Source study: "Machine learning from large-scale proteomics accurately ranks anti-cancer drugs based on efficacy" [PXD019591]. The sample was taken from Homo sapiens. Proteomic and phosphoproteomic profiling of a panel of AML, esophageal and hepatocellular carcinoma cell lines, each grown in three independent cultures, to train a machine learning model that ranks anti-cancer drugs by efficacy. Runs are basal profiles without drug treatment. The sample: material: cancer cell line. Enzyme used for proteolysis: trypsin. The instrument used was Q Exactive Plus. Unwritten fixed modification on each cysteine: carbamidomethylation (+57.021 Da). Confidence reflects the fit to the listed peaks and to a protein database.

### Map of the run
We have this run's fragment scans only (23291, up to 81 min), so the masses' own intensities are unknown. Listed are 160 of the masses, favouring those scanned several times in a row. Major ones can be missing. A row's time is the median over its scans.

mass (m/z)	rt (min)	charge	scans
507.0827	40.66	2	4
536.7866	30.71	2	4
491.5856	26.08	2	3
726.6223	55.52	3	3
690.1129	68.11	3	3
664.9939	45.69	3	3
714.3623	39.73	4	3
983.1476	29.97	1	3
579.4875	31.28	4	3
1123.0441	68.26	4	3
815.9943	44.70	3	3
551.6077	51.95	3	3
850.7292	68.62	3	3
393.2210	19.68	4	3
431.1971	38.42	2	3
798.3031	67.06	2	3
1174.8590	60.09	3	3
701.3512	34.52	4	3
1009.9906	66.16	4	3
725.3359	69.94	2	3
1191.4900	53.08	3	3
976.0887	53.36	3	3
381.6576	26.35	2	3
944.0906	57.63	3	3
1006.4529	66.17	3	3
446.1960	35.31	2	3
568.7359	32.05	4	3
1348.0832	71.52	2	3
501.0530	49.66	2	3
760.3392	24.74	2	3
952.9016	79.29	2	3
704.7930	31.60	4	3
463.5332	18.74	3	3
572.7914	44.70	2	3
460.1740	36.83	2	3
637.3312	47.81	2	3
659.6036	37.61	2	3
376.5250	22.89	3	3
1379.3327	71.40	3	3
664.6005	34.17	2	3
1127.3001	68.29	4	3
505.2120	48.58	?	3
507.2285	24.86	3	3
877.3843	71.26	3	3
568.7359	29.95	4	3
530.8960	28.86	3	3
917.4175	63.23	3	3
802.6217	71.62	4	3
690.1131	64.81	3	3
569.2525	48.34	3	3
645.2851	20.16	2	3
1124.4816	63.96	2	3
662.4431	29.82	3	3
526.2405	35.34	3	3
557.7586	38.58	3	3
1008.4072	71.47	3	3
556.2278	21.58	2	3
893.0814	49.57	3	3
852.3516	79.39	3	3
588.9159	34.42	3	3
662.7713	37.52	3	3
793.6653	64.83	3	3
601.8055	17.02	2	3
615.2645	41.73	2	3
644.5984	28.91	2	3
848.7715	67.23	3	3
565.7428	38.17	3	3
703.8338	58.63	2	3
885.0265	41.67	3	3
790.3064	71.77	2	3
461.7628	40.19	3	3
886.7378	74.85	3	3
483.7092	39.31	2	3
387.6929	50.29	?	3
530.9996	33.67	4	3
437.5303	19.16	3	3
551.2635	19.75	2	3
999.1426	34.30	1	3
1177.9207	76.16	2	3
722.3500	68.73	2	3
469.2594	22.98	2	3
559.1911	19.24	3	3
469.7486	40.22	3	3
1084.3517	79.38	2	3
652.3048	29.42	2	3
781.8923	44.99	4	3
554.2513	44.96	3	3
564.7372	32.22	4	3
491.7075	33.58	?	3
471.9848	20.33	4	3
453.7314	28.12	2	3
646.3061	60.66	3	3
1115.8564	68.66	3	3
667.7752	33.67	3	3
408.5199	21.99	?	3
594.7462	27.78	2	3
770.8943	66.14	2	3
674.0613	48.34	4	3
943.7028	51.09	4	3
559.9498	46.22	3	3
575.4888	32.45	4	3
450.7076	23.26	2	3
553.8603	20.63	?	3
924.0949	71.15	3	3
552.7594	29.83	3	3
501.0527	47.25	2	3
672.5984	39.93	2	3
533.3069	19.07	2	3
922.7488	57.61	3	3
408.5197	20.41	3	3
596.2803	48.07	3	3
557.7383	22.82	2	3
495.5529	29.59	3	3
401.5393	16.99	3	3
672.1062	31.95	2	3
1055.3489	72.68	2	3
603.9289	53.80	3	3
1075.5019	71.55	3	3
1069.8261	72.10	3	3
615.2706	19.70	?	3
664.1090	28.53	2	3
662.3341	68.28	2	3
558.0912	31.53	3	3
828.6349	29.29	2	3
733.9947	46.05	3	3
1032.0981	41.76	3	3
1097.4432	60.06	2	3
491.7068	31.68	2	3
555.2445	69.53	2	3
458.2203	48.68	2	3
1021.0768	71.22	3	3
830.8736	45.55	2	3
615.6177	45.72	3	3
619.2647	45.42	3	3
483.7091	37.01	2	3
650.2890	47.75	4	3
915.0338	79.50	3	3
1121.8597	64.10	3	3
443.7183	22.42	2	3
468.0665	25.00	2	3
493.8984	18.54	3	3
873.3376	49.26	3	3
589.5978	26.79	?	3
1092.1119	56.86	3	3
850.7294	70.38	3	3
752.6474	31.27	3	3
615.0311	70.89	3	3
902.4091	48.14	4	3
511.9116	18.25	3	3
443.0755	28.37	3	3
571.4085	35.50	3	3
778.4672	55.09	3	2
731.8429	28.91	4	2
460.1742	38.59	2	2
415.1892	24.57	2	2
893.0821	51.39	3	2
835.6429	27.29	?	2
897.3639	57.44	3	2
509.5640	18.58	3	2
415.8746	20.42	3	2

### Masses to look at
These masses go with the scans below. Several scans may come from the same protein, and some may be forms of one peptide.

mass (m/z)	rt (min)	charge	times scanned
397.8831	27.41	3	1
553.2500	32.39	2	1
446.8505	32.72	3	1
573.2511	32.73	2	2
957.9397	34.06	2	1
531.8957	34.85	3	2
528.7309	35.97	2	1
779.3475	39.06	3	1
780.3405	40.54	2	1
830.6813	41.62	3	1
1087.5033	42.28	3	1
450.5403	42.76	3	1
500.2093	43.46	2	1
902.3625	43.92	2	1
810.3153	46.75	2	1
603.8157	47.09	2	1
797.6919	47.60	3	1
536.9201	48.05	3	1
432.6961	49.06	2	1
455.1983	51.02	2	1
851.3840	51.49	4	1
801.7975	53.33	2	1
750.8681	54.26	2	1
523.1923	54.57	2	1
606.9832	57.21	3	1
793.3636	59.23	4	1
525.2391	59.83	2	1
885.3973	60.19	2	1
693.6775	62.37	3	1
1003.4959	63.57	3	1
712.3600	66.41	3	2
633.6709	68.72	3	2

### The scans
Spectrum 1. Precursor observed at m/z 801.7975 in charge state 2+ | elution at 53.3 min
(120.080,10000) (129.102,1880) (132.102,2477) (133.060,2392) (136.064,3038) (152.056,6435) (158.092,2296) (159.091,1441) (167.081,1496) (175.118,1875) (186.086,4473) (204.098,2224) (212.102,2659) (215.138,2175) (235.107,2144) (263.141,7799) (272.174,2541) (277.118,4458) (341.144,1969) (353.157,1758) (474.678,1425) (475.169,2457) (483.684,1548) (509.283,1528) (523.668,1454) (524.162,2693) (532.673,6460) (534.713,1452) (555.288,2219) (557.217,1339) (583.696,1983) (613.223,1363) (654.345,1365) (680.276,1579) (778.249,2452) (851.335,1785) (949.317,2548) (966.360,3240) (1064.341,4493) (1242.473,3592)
First choice: SQHS[Phospho]SGNGNDFEMI
Estimated confidence: tentative, 50%
Not ruled out: SQHSS[Phospho]GNGNDFEMI, tentative, 45%
The fragments leave the site open.
Fragment assignments, taking the likeliest candidate: imm(F) 120.08 | y2 263.14 | b10^2 532.67 | b10 1064.34 | int. FE 277.12 | b12-H3PO4 1242.47 | b10-H3PO4 966.36 | b10-NH3^2 524.16 | b9 949.32 | y1 132.10 | b7 778.25 | b9-H3PO4 851.34 | b3 353.16 | b7-H3PO4 680.28 | b10-H3PO4^2 483.68 | b10-H2O^2 523.67 | b11-H3PO4^2 557.22

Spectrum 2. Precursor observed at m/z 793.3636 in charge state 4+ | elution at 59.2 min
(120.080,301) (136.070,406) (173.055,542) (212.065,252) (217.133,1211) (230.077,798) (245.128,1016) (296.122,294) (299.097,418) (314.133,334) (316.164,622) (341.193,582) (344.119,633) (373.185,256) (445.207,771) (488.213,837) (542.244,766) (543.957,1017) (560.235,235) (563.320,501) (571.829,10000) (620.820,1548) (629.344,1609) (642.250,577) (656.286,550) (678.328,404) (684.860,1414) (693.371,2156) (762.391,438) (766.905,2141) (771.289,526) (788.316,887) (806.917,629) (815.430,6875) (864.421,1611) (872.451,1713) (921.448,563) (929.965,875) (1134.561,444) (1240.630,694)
First choice: DGGNPFAEPSELDNPFQDPAVIQHRPS[Phospho]R
Estimated confidence: fairly confident, 90%
Fragment assignments: y10-H3PO4^2 571.83 | y14-H3PO4^2 815.43 | y12-H3PO4^2 693.37 | y13-H3PO4^2 766.91 | y15-H3PO4^2 872.45 | y14^2 864.42 | y11-H3PO4^2 629.34 | y10^2 620.82 | int. PF-CO 217.13 | int. PF 245.13 | b8 788.32 | y16-H3PO4^2 929.97 | int. PFQD 488.21 | b3 230.08 | int. PFAE 445.21 | int. PSELD 542.24 | y10 1240.63 | b4 344.12 | int. PFA 316.16 | y3-H3PO4 341.19 | b7-NH3 642.25 | y15^2 921.45 | int. PSELDN 656.29 | b2 173.06 | b8-NH3 771.29 | y11^2 678.33 | int. EPS 314.13 | imm(F) 120.08 | int. EPS-H2O 296.12 | int. PFQ 373.19 | b3-H2O 212.07

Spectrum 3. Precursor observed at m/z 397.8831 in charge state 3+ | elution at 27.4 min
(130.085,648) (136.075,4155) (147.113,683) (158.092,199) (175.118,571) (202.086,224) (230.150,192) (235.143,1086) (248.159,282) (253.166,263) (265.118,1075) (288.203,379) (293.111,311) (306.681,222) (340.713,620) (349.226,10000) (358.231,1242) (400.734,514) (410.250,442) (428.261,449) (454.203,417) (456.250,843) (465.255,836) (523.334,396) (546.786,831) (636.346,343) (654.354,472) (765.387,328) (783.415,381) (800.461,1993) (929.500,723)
First choice: VYEGERPLTK
Estimated confidence: confident, 99%
Fragment assignments: imm(Y) 136.08 | y7 800.46 | a2 235.14 | int. YE-CO 265.12 | y8-H2O^2 456.25 | y8^2 465.26 | y9^2 546.79 | y8 929.50 | y1 147.11 | y1-NH3 130.09 | y7^2 400.73 | int. YE 293.11 | y2 248.16 | y2-H2O 230.15

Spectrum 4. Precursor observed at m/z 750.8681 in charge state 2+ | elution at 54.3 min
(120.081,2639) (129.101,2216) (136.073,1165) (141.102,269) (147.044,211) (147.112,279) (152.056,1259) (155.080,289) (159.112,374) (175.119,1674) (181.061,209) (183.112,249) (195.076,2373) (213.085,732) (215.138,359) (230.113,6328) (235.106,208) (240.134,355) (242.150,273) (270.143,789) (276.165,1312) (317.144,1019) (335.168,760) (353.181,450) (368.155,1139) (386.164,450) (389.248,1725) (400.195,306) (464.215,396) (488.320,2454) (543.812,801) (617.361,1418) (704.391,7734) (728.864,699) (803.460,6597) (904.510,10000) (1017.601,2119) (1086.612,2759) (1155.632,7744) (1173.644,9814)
First choice: TQSS[Phospho]LTVSEVLTR
Estimated confidence: confident, 99%
Fragment assignments: y8 904.51 | y11-H3PO4 1173.64 | y6 704.39 | y7 803.46 | b2 230.11 | y10-H3PO4 1086.61 | y4 488.32 | y9 1017.60 | y3 389.25 | y1 175.12 | y5 617.36 | y2 276.17 | b3 317.14 | y10-H3PO4^2 543.81 | b2-NH3 213.09 | b4-H3PO4 386.16 | int. LT 215.14

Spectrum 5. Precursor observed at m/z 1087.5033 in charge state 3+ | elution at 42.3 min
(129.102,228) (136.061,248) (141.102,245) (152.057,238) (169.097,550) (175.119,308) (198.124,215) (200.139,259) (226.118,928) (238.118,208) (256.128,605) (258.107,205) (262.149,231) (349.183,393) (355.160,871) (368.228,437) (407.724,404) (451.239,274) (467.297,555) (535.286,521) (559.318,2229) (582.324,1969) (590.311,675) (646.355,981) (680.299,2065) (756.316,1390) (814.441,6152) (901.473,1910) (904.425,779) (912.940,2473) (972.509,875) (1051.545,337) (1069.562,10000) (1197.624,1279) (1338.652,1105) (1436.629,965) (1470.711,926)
First choice: KAS[Phospho]VVDPSTESSPAPQEGSEQPASPASPLSSR
Estimated confidence: confident, 99%
Fragment assignments: y11 1069.56 | y8 814.44 | y18^2 912.94 | y5 559.32 | b6 680.30 | b6-H3PO4 582.32 | y9 901.47 | y12 1197.62 | b14-H3PO4 1338.65 | y6 646.36 | b14 1436.63 | int. PQ 226.12 | y15 1470.71 | y10 972.51 | int. PQE 355.16 | y18-NH3^2 904.43 | y12-H2O^2 590.31 | int. SPA 256.13 | b5-H3PO4 467.30 | int. PA 169.10 | y11^2 535.29 | b4-H3PO4 368.23 | y8^2 407.72 | y3 349.18 | y11-H2O 1051.55 | y1 175.12 | y9^2 451.24 | b2 200.14 | int. PA-CO 141.10 | y2 262.15 | int. PQ-CO 198.12 | int. SPA-H2O 238.12 | int. QE 258.11

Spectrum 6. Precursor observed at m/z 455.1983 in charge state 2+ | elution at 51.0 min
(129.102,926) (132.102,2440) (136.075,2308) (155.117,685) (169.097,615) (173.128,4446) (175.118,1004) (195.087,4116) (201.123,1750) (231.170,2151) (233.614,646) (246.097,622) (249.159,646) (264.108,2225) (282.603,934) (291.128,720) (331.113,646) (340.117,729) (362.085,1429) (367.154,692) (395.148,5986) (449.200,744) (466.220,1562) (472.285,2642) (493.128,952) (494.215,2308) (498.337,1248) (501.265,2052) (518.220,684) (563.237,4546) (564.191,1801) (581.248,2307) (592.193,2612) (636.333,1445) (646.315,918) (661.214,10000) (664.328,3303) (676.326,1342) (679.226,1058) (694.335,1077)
First choice: HGS[Phospho]MVSLV
Estimated confidence: confident, 99%
Fragment assignments: b6-H2O 661.21 | b4-H3PO4 395.15 | int. SL-CO 173.13 | b2 195.09 | b5 592.19 | b5-H3PO4 494.22 | b6-H3PO4 581.25 | b3-H3PO4 264.11 | y2 231.17 | int. SL 201.12 | b3 362.09 | b7-H3PO4 694.34 | b6 679.23 | b4 493.13 | b6^2 340.12 | b6-H3PO4^2 291.13 | b6-H2O^2 331.11

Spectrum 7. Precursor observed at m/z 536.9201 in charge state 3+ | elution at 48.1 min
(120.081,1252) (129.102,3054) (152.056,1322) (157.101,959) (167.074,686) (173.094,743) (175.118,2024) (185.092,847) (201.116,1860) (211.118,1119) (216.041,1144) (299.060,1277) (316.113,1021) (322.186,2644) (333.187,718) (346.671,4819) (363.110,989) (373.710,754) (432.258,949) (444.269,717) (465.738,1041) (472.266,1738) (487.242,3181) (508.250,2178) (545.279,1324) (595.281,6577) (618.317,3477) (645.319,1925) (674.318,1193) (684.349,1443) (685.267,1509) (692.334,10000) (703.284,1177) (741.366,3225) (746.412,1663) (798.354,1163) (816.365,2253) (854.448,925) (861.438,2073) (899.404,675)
First choice: Y[Phospho]FKPSLTPSGEFR
Estimated confidence: fairly confident, 95%
Fragment assignments: y6 692.33 | y5 595.28 | y6^2 346.67 | y2 322.19 | b6 816.37 | y4 508.25 | y1 175.12 | b5-H2O 685.27 | imm(F) 120.08 | y6-H2O 674.32 | b5 703.28 | b6-H2O 798.35 | a1 216.04 | a2 363.11 | int. PS 185.09 | b7-H2O 899.40

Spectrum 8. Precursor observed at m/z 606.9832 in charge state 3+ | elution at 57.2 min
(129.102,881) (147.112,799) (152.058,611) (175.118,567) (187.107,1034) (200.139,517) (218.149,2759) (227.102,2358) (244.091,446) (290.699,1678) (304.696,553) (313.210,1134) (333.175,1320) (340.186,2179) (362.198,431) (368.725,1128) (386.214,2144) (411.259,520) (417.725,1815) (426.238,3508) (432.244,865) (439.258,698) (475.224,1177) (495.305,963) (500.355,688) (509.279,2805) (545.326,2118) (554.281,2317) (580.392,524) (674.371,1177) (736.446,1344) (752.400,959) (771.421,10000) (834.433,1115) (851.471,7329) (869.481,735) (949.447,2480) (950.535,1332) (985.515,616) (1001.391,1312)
First choice: VGRLS[Phospho]LQDVPELVDAK
Estimated confidence: confident, 99%
Fragment assignments: y7 771.42 | b8-H3PO4 851.47 | b8-H3PO4^2 426.24 | y2 218.15 | b8 949.45 | int. PE 227.10 | int. PELVD 554.28 | int. PEL 340.19 | y7^2 386.21 | y5 545.33 | b7-H3PO4 736.45 | b9-H3PO4 950.54 | y3 333.18 | b8^2 475.22 | y6 674.37 | b7-H3PO4^2 368.73 | b5-H3PO4 495.31 | a2 129.10 | y4 432.24 | y1 147.11 | y9 985.52 | b6-H3PO4^2 304.70 | y2-H2O 200.14 | int. QD 244.09

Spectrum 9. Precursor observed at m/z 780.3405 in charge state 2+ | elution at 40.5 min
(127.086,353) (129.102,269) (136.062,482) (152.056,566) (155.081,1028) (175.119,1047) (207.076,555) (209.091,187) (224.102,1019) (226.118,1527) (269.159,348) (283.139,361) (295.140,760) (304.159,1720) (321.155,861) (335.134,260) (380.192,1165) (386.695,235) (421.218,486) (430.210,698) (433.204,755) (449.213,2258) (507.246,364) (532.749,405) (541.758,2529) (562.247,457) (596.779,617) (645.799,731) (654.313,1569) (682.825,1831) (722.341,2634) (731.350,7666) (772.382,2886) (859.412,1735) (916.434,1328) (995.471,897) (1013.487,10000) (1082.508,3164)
First choice: PGPQS[Phospho]PGSPLEEER
Estimated confidence: confident, 99%
Fragment assignments: y9 1013.49 | p-H3PO4^2 731.35 | y10-H3PO4 1082.51 | y6 772.38 | y10-H3PO4^2 541.76 | b5-H3PO4 449.21 | y13-H3PO4^2 682.83 | y7 859.41 | y2 304.16 | y12-H3PO4^2 654.31 | int. PQ 226.12 | y8 916.43 | b4 380.19 | y1 175.12 | b2 155.08 | y9-H2O 995.47 | y3 433.20 | y7^2 430.21 | y4 562.25 | y9^2 507.25 | int. GPQ 283.14 | a2 127.09

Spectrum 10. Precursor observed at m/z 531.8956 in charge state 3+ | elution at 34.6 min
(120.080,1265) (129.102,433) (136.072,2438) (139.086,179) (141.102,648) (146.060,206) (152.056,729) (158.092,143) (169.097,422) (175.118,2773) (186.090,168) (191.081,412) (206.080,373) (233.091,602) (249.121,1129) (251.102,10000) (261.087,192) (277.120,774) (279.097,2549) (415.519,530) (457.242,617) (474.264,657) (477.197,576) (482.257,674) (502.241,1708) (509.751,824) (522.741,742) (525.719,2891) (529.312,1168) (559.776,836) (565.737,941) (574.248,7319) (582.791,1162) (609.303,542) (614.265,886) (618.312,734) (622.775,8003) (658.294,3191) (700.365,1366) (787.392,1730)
First choice: DYAPPPRDY[Phospho]TYR
Estimated confidence: fairly confident, 85%
Not ruled out: DYAPPPRDYTY[Phospho]R, doubtful, 10%
The fragments leave the site open.
Fragment assignments, taking the likeliest candidate: a2 251.10 | y9^2 622.78 | y8^2 574.25 | y10^2 658.29 | y7^2 525.72 | y1 175.12 | b2 279.10 | y8-NH3^2 565.74 | y9-NH3^2 614.27 | int. AP-CO 141.10 | y6^2 477.20 | y9^3 415.52 | int. AP 169.10 | b2-H2O 261.09 | y1-NH3 158.09

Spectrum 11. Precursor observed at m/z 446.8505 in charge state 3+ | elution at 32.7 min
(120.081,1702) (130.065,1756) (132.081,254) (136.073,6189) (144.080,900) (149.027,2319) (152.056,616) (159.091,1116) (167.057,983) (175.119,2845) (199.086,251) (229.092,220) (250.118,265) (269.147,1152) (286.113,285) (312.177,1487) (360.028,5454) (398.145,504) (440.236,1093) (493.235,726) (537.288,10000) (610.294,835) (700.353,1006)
First choice: S[Phospho]WGNNYPQHR
Estimated confidence: confident, 99%
Fragment assignments: y4 537.29 | imm(Y) 136.07 | y1 175.12 | y2 312.18 | y4^2 269.15 | imm(W) 159.09 | y3 440.24 | y5 700.35 | y8^2 493.24 | int. GNN 286.11 | int. NN 229.09

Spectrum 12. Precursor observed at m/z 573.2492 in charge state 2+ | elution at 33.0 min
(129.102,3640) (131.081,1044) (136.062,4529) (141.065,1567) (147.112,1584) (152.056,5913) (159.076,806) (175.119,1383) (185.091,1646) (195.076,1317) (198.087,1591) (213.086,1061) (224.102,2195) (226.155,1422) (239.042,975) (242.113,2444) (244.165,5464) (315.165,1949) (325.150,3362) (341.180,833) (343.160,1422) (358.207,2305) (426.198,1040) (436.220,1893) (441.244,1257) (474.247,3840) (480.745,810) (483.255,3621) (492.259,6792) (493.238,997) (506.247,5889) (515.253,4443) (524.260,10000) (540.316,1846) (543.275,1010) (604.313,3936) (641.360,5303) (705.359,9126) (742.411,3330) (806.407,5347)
First choice: S[Phospho]ATTTVM[Oxidation]NPK
Estimated confidence: leaning, 75%
Not ruled out: SAT[Phospho]TTVM[Oxidation]NPK, doubtful, 25%
The fragments leave the site open.
Fragment assignments, taking the likeliest candidate: p-H3PO4^2 524.26 | y6 705.36 | y2 244.17 | y7 806.41 | y6-CH4SO 641.36 | y5 604.31 | y1-H2O 129.10 | y7-CH4SO 742.41 | b3-H3PO4 242.11 | y3 358.21 | y5-CH4SO 540.32 | y1 147.11 | b2-H3PO4 141.07 | y2-H2O 226.16 | b4-H3PO4 343.16 | y4-CH4SO 441.24 | b6-H3PO4 543.28 | b2 239.04 | y3-NH3 341.18 | y9-H2O^2 480.75

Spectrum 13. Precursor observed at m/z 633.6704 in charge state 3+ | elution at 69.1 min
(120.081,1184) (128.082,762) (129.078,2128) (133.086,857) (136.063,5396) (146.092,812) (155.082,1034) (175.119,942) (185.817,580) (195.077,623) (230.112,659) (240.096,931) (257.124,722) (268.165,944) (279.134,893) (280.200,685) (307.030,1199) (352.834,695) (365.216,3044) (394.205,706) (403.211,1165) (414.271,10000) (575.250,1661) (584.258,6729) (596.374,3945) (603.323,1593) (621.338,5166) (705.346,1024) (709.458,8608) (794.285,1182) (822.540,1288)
First choice: QQPPLGPSSSLLS[Phospho]LPGLK
Estimated confidence: fairly confident, 90%
Fragment assignments: y4 414.27 | y7-H3PO4 709.46 | b6 621.34 | y6-H3PO4 596.37 | int. PPLG 365.22 | b6-H2O 603.32 | y8-H3PO4 822.54 | int. GP 155.08 | int. PLG 268.17 | b2-NH3 240.10 | b2 257.12

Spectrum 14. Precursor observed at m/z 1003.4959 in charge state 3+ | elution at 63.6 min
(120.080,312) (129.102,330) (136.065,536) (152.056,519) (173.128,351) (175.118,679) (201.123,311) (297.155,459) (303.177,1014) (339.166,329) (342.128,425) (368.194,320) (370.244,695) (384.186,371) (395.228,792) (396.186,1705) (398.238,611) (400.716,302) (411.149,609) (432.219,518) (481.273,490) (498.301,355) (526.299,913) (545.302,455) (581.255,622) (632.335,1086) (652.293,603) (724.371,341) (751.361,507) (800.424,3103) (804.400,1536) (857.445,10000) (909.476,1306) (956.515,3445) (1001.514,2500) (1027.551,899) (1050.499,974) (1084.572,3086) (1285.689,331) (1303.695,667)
First choice: GLGGLQPAQSPPLSPEDS[Phospho]LGAVGPASLEQR
Estimated confidence: fairly confident, 85%
Not ruled out: another sequence or form, doubtful, 15%
Fragment assignments: y8 857.45 | y9 956.52 | y7 800.42 | y11 1084.57 | y20-H3PO4^2 1001.51 | y16-H3PO4^2 804.40 | b10 909.48 | y5 632.34 | y2 303.18 | y20^2 1050.50 | b6 526.30 | y10 1027.55 | int. SPPL 395.23 | a5 370.24 | y1 175.12 | b14 1303.70 | b5 398.24 | y3 432.22 | int. QPA 297.16 | y4 545.30 | int. PED 342.13 | int. PAQS 384.19 | a6 498.30 | int. LS-CO 173.13 | b14-H2O 1285.69 | int. LS 201.12 | y7^2 400.72

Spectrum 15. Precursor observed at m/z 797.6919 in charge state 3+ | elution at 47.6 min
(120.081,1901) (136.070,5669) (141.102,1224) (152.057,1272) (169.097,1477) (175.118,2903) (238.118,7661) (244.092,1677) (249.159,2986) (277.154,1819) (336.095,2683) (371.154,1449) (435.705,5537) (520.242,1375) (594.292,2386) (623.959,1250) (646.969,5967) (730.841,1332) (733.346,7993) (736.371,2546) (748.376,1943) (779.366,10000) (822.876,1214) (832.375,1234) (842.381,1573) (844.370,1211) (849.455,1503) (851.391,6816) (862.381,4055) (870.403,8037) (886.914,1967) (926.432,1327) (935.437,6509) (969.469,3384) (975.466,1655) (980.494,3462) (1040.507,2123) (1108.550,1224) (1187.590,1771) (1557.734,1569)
First choice: VS[Phospho]PASPAGSPSADFAVHGESLGDR
Estimated confidence: leaning, 75%
Not ruled out: VSPAS[Phospho]PAGSPSADFAVHGESLGDR, doubtful, 25%
The fragments leave the site open.
Fragment assignments, taking the likeliest candidate: y15^2 779.37 | y8 870.40 | y7 733.35 | y17^2 851.39 | y19^2 935.44 | y8^2 435.71 | y9 969.47 | y1 175.12 | int. S[Phospho]PA 336.10 | y11^2 594.29 | y10 1040.51 | y18^2 886.91 | imm(F) 120.08 | y17-H2O^2 842.38 | y15 1557.73 | b2-H3PO4 169.10 | int. PSAD 371.15 | y14^2 730.84 | y19-H2O^2 926.43 | y16^2 822.88

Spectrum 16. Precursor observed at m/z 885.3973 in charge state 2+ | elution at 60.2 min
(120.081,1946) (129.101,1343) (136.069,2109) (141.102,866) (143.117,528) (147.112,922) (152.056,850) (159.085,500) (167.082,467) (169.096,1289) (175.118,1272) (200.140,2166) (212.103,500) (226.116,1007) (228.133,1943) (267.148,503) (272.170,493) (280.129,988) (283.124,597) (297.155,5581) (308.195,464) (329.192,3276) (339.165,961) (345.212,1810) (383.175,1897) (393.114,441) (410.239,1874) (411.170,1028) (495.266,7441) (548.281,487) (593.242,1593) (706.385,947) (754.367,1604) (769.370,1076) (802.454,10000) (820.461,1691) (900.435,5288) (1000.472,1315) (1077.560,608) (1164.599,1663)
First choice: NLS[Phospho]LSSSTPPLPS[Phospho]PGR
Estimated confidence: confident, 98%
Fragment assignments: y8-H3PO4 802.45 | y5-H3PO4 495.27 | b3-H3PO4 297.16 | y8 900.44 | y3 329.19 | a2 200.14 | b2 228.13 | b4-H3PO4 410.24 | y12-H3PO4 1164.60 | y5 593.24 | y1 175.12 | y11-H3PO4 1077.56 | int. PPL 308.20

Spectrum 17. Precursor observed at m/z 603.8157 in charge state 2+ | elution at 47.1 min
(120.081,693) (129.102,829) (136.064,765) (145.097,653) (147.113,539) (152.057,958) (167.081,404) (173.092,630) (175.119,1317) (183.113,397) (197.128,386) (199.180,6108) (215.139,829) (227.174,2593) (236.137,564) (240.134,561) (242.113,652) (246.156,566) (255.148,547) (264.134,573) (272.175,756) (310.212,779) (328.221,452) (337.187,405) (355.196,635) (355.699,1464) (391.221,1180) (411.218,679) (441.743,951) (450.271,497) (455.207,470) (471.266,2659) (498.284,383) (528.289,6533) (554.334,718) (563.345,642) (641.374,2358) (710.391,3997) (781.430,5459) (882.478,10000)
First choice: LLTAS[Phospho]LGPQAR
Estimated confidence: confident, 99%
Fragment assignments: y9-H3PO4 882.48 | y5 528.29 | a2 199.18 | y8-H3PO4 781.43 | y7-H3PO4 710.39 | y4 471.27 | b2 227.17 | y6 641.37 | y7-H3PO4^2 355.70 | y1 175.12 | y8-H3PO4^2 391.22 | y9-H3PO4^2 441.74 | int. LT 215.14 | b3-H2O 310.21 | int. TA-CO 145.10 | int. TA 173.09 | y2 246.16 | b3 328.22 | int. LT-H2O 197.13 | y10-H3PO4^2 498.28

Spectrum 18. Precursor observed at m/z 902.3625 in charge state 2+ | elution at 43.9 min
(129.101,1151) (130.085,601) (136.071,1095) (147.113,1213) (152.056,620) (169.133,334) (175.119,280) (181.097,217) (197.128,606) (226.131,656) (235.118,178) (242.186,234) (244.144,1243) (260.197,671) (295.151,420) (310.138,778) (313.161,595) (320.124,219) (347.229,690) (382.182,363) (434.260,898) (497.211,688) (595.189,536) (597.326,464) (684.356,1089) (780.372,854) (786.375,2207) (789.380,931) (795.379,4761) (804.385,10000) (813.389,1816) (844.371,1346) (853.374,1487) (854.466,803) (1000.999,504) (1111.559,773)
First choice: RS[Phospho]SS[Phospho]DEQGLSYSSLK
Estimated confidence: tentative, 60%
Not ruled out: RSS[Phospho]S[Phospho]DEQGLSYSSLK, doubtful, 30%; RS[Phospho]S[Phospho]SDEQGLSYSSLK, doubtful, 10%
The fragments leave the site open.
Fragment assignments, taking the likeliest candidate: p-H3PO4^2 853.37 | y1 147.11 | y1-H2O 129.10 | y6 684.36 | y4 434.26 | y8 854.47 | y10 1111.56 | y3 347.23 | y2 260.20 | b2-H3PO4 226.13 | y1-NH3 130.09 | b3-H3PO4 313.16 | b5-H3PO4 595.19 | y5 597.33 | y2-H2O 242.19

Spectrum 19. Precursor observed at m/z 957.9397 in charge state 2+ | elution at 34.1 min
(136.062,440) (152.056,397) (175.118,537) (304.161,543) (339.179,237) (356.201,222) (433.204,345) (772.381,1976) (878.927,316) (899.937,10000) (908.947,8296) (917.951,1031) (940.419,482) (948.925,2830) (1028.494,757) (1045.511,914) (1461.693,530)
Compared with scan 9, the neutral mass is about 355.20 Da heavier. Shared peaks include that scan's y1, y2, y3 and y6.
First choice: QARPGPQSPGS[Phospho]PLEEER
Estimated confidence: leaning, 75%
Not ruled out: QARPGPQS[Phospho]PGSPLEEER, doubtful, 15%
The fragments leave the site open.
Fragment assignments, taking the likeliest candidate: p-H3PO4^2 908.95 | p-H2O^2 948.93 | y6 772.38 | b11-H3PO4 1045.51 | y2 304.16 | y1 175.12 | y14-H3PO4 1461.69 | y3 433.20 | b3-NH3 339.18 | b3 356.20

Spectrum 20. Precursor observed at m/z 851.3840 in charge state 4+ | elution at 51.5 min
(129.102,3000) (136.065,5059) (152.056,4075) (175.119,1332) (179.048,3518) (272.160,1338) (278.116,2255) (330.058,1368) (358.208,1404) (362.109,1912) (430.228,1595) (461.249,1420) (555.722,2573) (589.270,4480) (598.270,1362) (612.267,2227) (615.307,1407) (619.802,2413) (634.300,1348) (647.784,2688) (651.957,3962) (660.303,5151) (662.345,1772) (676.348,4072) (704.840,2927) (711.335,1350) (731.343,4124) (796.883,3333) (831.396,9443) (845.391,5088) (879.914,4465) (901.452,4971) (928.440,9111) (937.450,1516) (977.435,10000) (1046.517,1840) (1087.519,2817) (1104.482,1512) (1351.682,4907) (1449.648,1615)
First choice: KKGDGVLDS[Phospho]PDSGLPPS[Phospho]PSPSHWGLAAGGGGGER
Estimated confidence: leaning, 70%
Not ruled out: KKGDGVLDSPDS[Phospho]GLPPS[Phospho]PSPSHWGLAAGGGGGER, doubtful, 10%; KKGDGVLDS[Phospho]PDSGLPPSPS[Phospho]PSHWGLAAGGGGGER, doubtful, 5%
The fragments leave the site open.
Fragment assignments, taking the likeliest candidate: y20^2 977.44 | y18-H3PO4^2 831.40 | y20-H3PO4^2 928.44 | y8 660.30 | y11 901.45 | b14-H3PO4 1351.68 | y7 589.27 | y19-H3PO4^2 879.91 | y9 731.34 | b14-H3PO4^2 676.35 | y20^3 651.96 | y17^2 796.88 | b2^2 129.10 | y15^2 704.84 | y12 1087.52 | b13-H3PO4^2 619.80 | int. PPS[Phospho] 362.11 | b14 1449.65 | y1 175.12

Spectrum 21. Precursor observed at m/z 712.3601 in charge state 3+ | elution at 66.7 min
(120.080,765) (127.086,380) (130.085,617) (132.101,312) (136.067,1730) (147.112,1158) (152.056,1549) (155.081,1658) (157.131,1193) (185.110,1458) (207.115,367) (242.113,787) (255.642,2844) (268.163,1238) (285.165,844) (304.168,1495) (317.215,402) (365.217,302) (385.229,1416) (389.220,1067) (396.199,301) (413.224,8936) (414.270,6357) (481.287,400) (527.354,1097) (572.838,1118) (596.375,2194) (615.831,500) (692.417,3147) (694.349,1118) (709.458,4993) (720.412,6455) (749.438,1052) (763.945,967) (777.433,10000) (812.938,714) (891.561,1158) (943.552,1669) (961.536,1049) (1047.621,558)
First choice: RQQPPLGPSS[Phospho]SLLS[Phospho]LPGLK
Estimated confidence: tentative, 40%
Not ruled out: RQQPPLGPS[Phospho]SSLLS[Phospho]LPGLK, doubtful, 30%; RQQPPLGPSSS[Phospho]LLS[Phospho]LPGLK, doubtful, 25%
The fragments leave the site open.
Fragment assignments, taking the likeliest candidate: b7 777.43 | b3 413.22 | b6 720.41 | y4 414.27 | y7-H3PO4 709.46 | a6 692.42 | b4^2 255.64 | y6-H3PO4 596.38 | int. GP 155.08 | b5^2 304.17 | a3 385.23 | int. PLG 268.16 | y1 147.11 | y6 694.35 | y5 527.35 | b7^2 389.22 | a7 749.44 | b2 285.17 | int. GPS 242.11 | y16-H3PO4^2 812.94 | y1-NH3 130.09 | b12-H3PO4^2 615.83 | y3 317.22 | int. GP-CO 127.09 | b3^2 207.12 | int. PPLG 365.22 | b3-NH3 396.20

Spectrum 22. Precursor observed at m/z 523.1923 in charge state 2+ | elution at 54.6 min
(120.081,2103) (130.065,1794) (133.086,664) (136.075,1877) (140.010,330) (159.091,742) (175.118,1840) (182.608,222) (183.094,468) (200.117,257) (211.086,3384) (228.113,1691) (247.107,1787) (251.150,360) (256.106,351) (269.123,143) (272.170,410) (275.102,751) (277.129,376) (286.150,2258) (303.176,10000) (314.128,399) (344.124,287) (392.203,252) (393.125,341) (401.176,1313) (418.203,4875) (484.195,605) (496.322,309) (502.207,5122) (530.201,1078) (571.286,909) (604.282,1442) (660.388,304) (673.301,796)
First choice: [Gln->pyro-Glu]-QYS[Phospho]WDQR
Estimated confidence: confident, 99%
Fragment assignments: y2 303.18 | y3 418.20 | y2-NH3 286.15 | imm(Y) 136.08 | y1 175.12 | a2 247.11 | y4 604.28 | y3-NH3 401.18 | b4-H3PO4 530.20 | y5-H3PO4 673.30 | b2 275.10 | imm(W) 159.09 | b3-H3PO4 344.12

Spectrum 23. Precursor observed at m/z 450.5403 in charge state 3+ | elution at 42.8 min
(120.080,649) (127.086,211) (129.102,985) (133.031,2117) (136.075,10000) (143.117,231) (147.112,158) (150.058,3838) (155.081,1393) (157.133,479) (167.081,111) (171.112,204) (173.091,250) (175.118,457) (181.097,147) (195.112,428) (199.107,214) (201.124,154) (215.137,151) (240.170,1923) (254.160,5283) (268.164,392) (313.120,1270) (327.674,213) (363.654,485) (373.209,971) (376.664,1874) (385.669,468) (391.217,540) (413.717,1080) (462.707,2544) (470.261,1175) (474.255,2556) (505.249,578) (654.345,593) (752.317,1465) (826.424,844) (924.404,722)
First choice: RPHT[Phospho]PTPGIYM
Estimated confidence: fairly confident, 90%
Not ruled out: RPHTPT[Phospho]PGIYM, doubtful, 5%
The fragments leave the site open.
Fragment assignments, taking the likeliest candidate: imm(Y) 136.08 | b2 254.16 | y1 150.06 | b4-H3PO4 474.26 | b8^2 462.71 | b6-H2O^2 376.66 | b6-H2O 752.32 | int. PG 155.08 | y2 313.12 | b9-H3PO4^2 470.26 | b8-H3PO4^2 413.72 | b3-H2O 373.21 | b8-H3PO4 826.42 | b8 924.40 | b3 391.22 | b6^2 385.67 | int. PGI 268.16 | int. GI-CO 143.12 | int. PT 199.11 | int. PG-CO 127.09 | int. GI 171.11 | int. PT-H2O 181.10

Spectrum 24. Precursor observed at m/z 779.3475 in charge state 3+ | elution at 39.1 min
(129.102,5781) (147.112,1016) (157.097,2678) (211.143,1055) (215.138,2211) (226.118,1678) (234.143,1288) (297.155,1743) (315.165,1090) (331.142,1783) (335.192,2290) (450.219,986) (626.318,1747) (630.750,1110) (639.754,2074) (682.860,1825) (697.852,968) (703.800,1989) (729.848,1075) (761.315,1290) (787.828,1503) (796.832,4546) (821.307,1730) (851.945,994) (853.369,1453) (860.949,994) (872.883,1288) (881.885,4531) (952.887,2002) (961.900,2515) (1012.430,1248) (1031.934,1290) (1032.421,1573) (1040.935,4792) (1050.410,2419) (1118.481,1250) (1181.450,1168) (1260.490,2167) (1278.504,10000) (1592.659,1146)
First choice: VGVGTCGIADKPMTQY[Phospho]QDTSK
Estimated confidence: confident, 99%
Fragment assignments: y10 1278.50 | a2 129.10 | y18^2 1040.94 | y13^2 796.83 | y15^2 881.89 | b2 157.10 | y16^2 961.90 | y8 1050.41 | y3 335.19 | y10-H2O 1260.49 | y10^2 639.75 | y16-H2O^2 952.89 | y11^2 703.80 | int. CGI 331.14 | y6 821.31 | y13-H2O^2 787.83 | y14^2 853.37 | y12^2 761.32 | y18-H2O^2 1031.93 | y2 234.14 | y15-H2O^2 872.88 | y17^2 1012.43 | y9 1181.45 | y13 1592.66 | y10-H2O^2 630.75 | int. ADK 315.17 | y1 147.11 | y4 450.22

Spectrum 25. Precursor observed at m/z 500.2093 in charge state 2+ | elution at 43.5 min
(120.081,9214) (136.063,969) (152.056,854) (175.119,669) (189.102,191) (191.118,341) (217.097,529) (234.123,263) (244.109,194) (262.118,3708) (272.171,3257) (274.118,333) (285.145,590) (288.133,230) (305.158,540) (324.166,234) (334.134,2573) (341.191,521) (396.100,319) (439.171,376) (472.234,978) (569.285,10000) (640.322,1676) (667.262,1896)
First choice: GGFAPMS[Phospho]PR
Estimated confidence: confident, 99%
Fragment assignments: y5-H3PO4 569.29 | imm(F) 120.08 | b3 262.12 | y2 272.17 | y5^2 334.13 | y5 667.26 | y6-H3PO4 640.32 | y4-H3PO4 472.23 | y1 175.12 | y5-H3PO4^2 285.15 | y3-H3PO4 341.19 | y3 439.17 | int. PMS[Phospho] 396.10 | a3 234.12 | b3-H2O 244.11

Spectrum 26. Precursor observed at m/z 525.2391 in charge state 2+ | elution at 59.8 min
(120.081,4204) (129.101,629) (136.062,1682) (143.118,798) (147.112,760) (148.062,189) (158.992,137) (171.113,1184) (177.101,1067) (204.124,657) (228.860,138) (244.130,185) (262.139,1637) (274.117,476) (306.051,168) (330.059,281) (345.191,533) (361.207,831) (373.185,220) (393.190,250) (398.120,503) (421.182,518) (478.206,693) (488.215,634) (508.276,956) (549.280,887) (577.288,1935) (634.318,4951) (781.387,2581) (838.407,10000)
First choice: IGFGS[Phospho]FVDK
Estimated confidence: fairly confident, 95%
Not ruled out: LGFGS[Phospho]FVDK, doubtful, 5%
Leucine and isoleucine cannot be told apart here.
Fragment assignments, taking the likeliest candidate: y8-H3PO4 838.41 | y6-H3PO4 634.32 | imm(F) 120.08 | y7-H3PO4 781.39 | y2 262.14 | b2 171.11 | y4 508.28 | y3 361.21 | a2 143.12 | y1 147.11 | y1-H2O 129.10 | y2-H2O 244.13

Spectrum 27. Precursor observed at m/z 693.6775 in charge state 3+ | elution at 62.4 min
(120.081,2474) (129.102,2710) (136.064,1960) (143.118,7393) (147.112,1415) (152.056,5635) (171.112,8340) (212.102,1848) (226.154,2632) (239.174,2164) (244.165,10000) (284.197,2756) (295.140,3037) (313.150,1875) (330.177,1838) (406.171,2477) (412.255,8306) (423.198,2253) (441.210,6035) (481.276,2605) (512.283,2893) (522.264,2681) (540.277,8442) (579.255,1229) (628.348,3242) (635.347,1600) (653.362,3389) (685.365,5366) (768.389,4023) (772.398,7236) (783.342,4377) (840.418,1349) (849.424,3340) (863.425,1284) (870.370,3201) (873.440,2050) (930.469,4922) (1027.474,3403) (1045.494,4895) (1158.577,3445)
First choice: GLLPGGTQVLDGTSGFS[Phospho]PAPK
Estimated confidence: confident, 99%
Fragment assignments: y2 244.17 | int. PGGTQV 540.28 | b2 171.11 | y4 412.26 | a2 143.12 | y8-H3PO4 772.40 | int. PGGTQ 441.21 | y7-H3PO4 685.37 | y10-H3PO4 930.47 | y11-H3PO4 1045.49 | y7 783.34 | y12-H3PO4 1158.58 | y18-H3PO4^2 849.42 | y6-H3PO4 628.35 | y8 870.37 | b3 284.20 | y1-H2O 129.10 | y2-H2O 226.15 | y5-H3PO4 481.28 | imm(F) 120.08 | y9-H3PO4 873.44 | int. PGGT 313.15 | int. PGG 212.10 | y1 147.11 | y5 579.26

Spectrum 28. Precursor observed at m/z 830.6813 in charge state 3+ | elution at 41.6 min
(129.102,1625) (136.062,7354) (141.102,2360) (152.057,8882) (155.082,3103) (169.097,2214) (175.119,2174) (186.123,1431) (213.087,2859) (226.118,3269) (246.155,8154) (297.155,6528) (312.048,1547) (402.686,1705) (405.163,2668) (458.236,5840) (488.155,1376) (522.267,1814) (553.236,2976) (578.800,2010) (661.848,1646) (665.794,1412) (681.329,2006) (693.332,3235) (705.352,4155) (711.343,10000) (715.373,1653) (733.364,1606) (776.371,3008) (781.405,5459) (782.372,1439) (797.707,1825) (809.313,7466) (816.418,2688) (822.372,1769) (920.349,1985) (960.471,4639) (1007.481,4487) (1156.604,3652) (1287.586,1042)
First choice: GGAPDPS[Phospho]PGATATPGAPAQPSS[Phospho]PDAR
Estimated confidence: doubtful, 25%
Not ruled out: GGAPDPSPGATAT[Phospho]PGAPAQPSS[Phospho]PDAR, doubtful, 20%; GGAPDPS[Phospho]PGATATPGAPAQPS[Phospho]SPDAR, doubtful, 5%; another sequence or form, tentative, 50%
The fragments leave the site open.
Fragment assignments, taking the likeliest candidate: y7-H3PO4 711.34 | y2 246.16 | y7 809.31 | int. PAQ 297.16 | y4 458.24 | y10-H3PO4 1007.48 | int. GAP 226.12 | y10^2 553.24 | y7^2 405.16 | y1 175.12 | y8-NH3 920.35 | int. PGAPAQ 522.27 | y13^2 665.79 | b16-H3PO4 1287.59

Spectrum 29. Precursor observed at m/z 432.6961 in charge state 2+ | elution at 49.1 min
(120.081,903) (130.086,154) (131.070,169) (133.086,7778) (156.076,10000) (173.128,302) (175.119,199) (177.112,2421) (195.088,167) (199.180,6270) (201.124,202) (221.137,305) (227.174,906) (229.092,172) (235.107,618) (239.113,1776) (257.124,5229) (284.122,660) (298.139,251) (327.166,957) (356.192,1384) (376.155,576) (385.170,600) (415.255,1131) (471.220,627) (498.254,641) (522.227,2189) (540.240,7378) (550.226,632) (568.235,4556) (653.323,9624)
First choice: ILS[Phospho]DVTH
Estimated confidence: confident, 99%
Fragment assignments: y1 156.08 | y6-H3PO4 653.32 | y5-H3PO4 540.24 | a2 199.18 | y2 257.12 | y2-H2O 239.11 | y3 356.19 | y6-H3PO4^2 327.17 | b2 227.17 | y4 471.22 | y6^2 376.16 | int. VT-CO 173.13 | int. VT 201.12

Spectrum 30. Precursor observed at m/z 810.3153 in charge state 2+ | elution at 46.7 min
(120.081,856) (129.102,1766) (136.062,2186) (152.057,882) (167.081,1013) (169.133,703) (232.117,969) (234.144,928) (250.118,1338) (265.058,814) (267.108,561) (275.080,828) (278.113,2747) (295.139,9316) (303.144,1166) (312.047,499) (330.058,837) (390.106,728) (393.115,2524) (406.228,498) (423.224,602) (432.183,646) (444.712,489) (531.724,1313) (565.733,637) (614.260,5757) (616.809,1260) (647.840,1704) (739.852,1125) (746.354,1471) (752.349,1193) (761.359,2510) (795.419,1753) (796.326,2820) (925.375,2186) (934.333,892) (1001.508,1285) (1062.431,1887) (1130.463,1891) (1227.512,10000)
First choice: S[Phospho]PQPPVEEEDEHF
Estimated confidence: confident, 99%
Fragment assignments: y10 1227.51 | b3-H3PO4 295.14 | y10^2 614.26 | b3 393.12 | y9 1130.46 | y2 303.14 | b2-H3PO4 167.08 | y7 934.33 | imm(F) 120.08 | b2 265.06 | y3 432.18 | y9^2 565.73 | int. PPVE 423.22 | int. EH 267.11

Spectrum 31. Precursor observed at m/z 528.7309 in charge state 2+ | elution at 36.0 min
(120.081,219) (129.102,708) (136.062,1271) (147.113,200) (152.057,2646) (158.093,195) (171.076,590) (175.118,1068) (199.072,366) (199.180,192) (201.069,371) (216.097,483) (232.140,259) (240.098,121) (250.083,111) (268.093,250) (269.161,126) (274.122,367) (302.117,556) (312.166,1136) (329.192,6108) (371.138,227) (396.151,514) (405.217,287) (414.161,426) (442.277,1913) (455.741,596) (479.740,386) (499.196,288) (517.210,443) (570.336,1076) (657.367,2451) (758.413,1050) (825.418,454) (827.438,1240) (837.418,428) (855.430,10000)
First choice: MS[Phospho]TSQIPGR
Estimated confidence: confident, 99%
Fragment assignments: y3 329.19 | y6 657.37 | y4 442.28 | y8-H3PO4 827.44 | y3-NH3 312.17 | y5 570.34 | y1 175.12 | y7 758.41 | b3-H3PO4 302.12 | int. SQ 216.10 | b5-H3PO4 517.21 | p-H3PO4^2 479.74 | b2-H3PO4 201.07 | y2 232.14 | y1-NH3 158.09

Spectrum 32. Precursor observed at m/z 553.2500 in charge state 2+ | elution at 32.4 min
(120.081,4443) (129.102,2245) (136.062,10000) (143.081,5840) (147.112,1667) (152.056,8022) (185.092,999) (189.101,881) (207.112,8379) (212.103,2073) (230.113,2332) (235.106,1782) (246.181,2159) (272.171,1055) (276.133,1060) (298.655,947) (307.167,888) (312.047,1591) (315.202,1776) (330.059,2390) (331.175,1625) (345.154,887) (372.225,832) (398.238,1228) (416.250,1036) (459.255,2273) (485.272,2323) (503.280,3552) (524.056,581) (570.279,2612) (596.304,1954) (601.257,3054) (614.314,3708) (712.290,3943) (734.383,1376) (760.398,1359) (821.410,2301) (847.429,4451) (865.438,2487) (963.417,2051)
First choice: AASFQSTS[Phospho]VK
Estimated confidence: fairly confident, 95%
Fragment assignments: b2 143.08 | imm(F) 120.08 | y6-NH3 712.29 | y5-H3PO4 503.28 | y5 601.26 | y8-H3PO4 865.44 | b3 230.11 | y1-H2O 129.10 | y2 246.18 | b3-H2O 212.10 | y8 963.42 | y3-H3PO4 315.20 | y1 147.11 | y4-H3PO4 416.25

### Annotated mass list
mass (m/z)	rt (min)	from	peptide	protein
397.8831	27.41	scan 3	VYEGERPLTK	HSPA5
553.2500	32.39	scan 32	AASFQSTS[Phospho]VK	LIMA1
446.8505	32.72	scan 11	S[Phospho]WGNNYPQHR	RAMAC (or a close relative)
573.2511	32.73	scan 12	S[Phospho]ATTTVM[Oxidation]NPK (site uncertain)	ITGB2
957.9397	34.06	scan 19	QARPGPQSPGS[Phospho]PLEEER (site uncertain)	NCF1B (or a close relative)
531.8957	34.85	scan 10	DYAPPPRDY[Phospho]TYR (site uncertain)	RBMX (or a close relative)
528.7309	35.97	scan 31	MS[Phospho]TSQIPGR	CSNK1D
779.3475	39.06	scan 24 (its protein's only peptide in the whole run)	VGVGTCGIADKPMTQY[Phospho]QDTSK	SMNDC1 (rests on one peptide)
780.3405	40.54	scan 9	PGPQS[Phospho]PGSPLEEER	NCF1B (or a close relative)
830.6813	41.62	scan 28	GGAPDPS[Phospho]PGATATPGAPAQPSS[Phospho]PDAR (only a guess)	ZBTB7A, if the peptide is right
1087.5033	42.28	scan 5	KAS[Phospho]VVDPSTESSPAPQEGSEQPASPASPLSSR	TBC1D9B
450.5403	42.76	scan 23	RPHT[Phospho]PTPGIYM (site uncertain)	TRA2B
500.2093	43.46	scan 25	GGFAPMS[Phospho]PR	SUPT5H
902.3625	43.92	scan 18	RS[Phospho]SS[Phospho]DEQGLSYSSLK (site uncertain)	IL1RAP
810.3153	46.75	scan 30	S[Phospho]PQPPVEEEDEHF	HNRNPU
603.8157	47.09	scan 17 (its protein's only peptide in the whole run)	LLTAS[Phospho]LGPQAR	ISCA2 (rests on one peptide)
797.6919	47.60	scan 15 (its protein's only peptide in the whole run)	VS[Phospho]PASPAGSPSADFAVHGESLGDR (site uncertain)	ENTR1 (or a close relative) (rests on one peptide)
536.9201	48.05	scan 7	Y[Phospho]FKPSLTPSGEFR	NUP153
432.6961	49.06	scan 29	ILS[Phospho]DVTH	AAK1
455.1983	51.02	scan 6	HGS[Phospho]MVSLV	CERT1
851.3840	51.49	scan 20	KKGDGVLDS[Phospho]PDSGLPPS[Phospho]PSPSHWGLAAGGGGGER (site uncertain)	RFLNB
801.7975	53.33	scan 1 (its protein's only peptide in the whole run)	SQHS[Phospho]SGNGNDFEMI (site uncertain)	SEC62 (rests on one peptide)
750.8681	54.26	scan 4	TQSS[Phospho]LTVSEVLTR	LUZP1
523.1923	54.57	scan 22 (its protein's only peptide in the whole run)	[Gln->pyro-Glu]-QYS[Phospho]WDQR	RP2 (rests on one peptide)
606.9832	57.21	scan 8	VGRLS[Phospho]LQDVPELVDAK	RFLNB
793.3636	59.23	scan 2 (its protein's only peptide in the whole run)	DGGNPFAEPSELDNPFQDPAVIQHRPS[Phospho]R	SCAMP3 (rests on one peptide)
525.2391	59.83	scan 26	IGFGS[Phospho]FVDK	ITGB2 (or a close relative)
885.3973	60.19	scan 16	NLS[Phospho]LSSSTPPLPS[Phospho]PGR	WIPF1
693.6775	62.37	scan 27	GLLPGGTQVLDGTSGFS[Phospho]PAPK	CCNL2
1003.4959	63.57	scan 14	GLGGLQPAQSPPLSPEDS[Phospho]LGAVGPASLEQR	SLC19A1
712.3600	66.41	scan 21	RQQPPLGPSS[Phospho]SLLS[Phospho]LPGLK (site uncertain)	TBC1D10B
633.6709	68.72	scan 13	QQPPLGPSSSLLS[Phospho]LPGLK	TBC1D10B

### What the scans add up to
- Scans 8 and 20: 2 peptides of Refilin-B (RFLNB, Q8N5W9). These scans cover residues 2-51 of its 214 residues.
- Scans 9 and 19: 2 peptides of Putative neutrophil cytosol factor 1B (NCF1B, A6NI72). These scans cover residues 339-355 of its 391 residues. Each could also come from a close relative.
- Scans 12 and 26: 2 peptides of Integrin beta-2 (ITGB2, P05107). These scans cover residues 166-174 and 756-765 of its 769 residues. 1 of the peptides could also come from a close relative.
- Scans 13 and 21: 2 peptides of TBC1 domain family member 10B (TBC1D10B, Q4KMP7). These scans cover residues 648-666 of its 808 residues.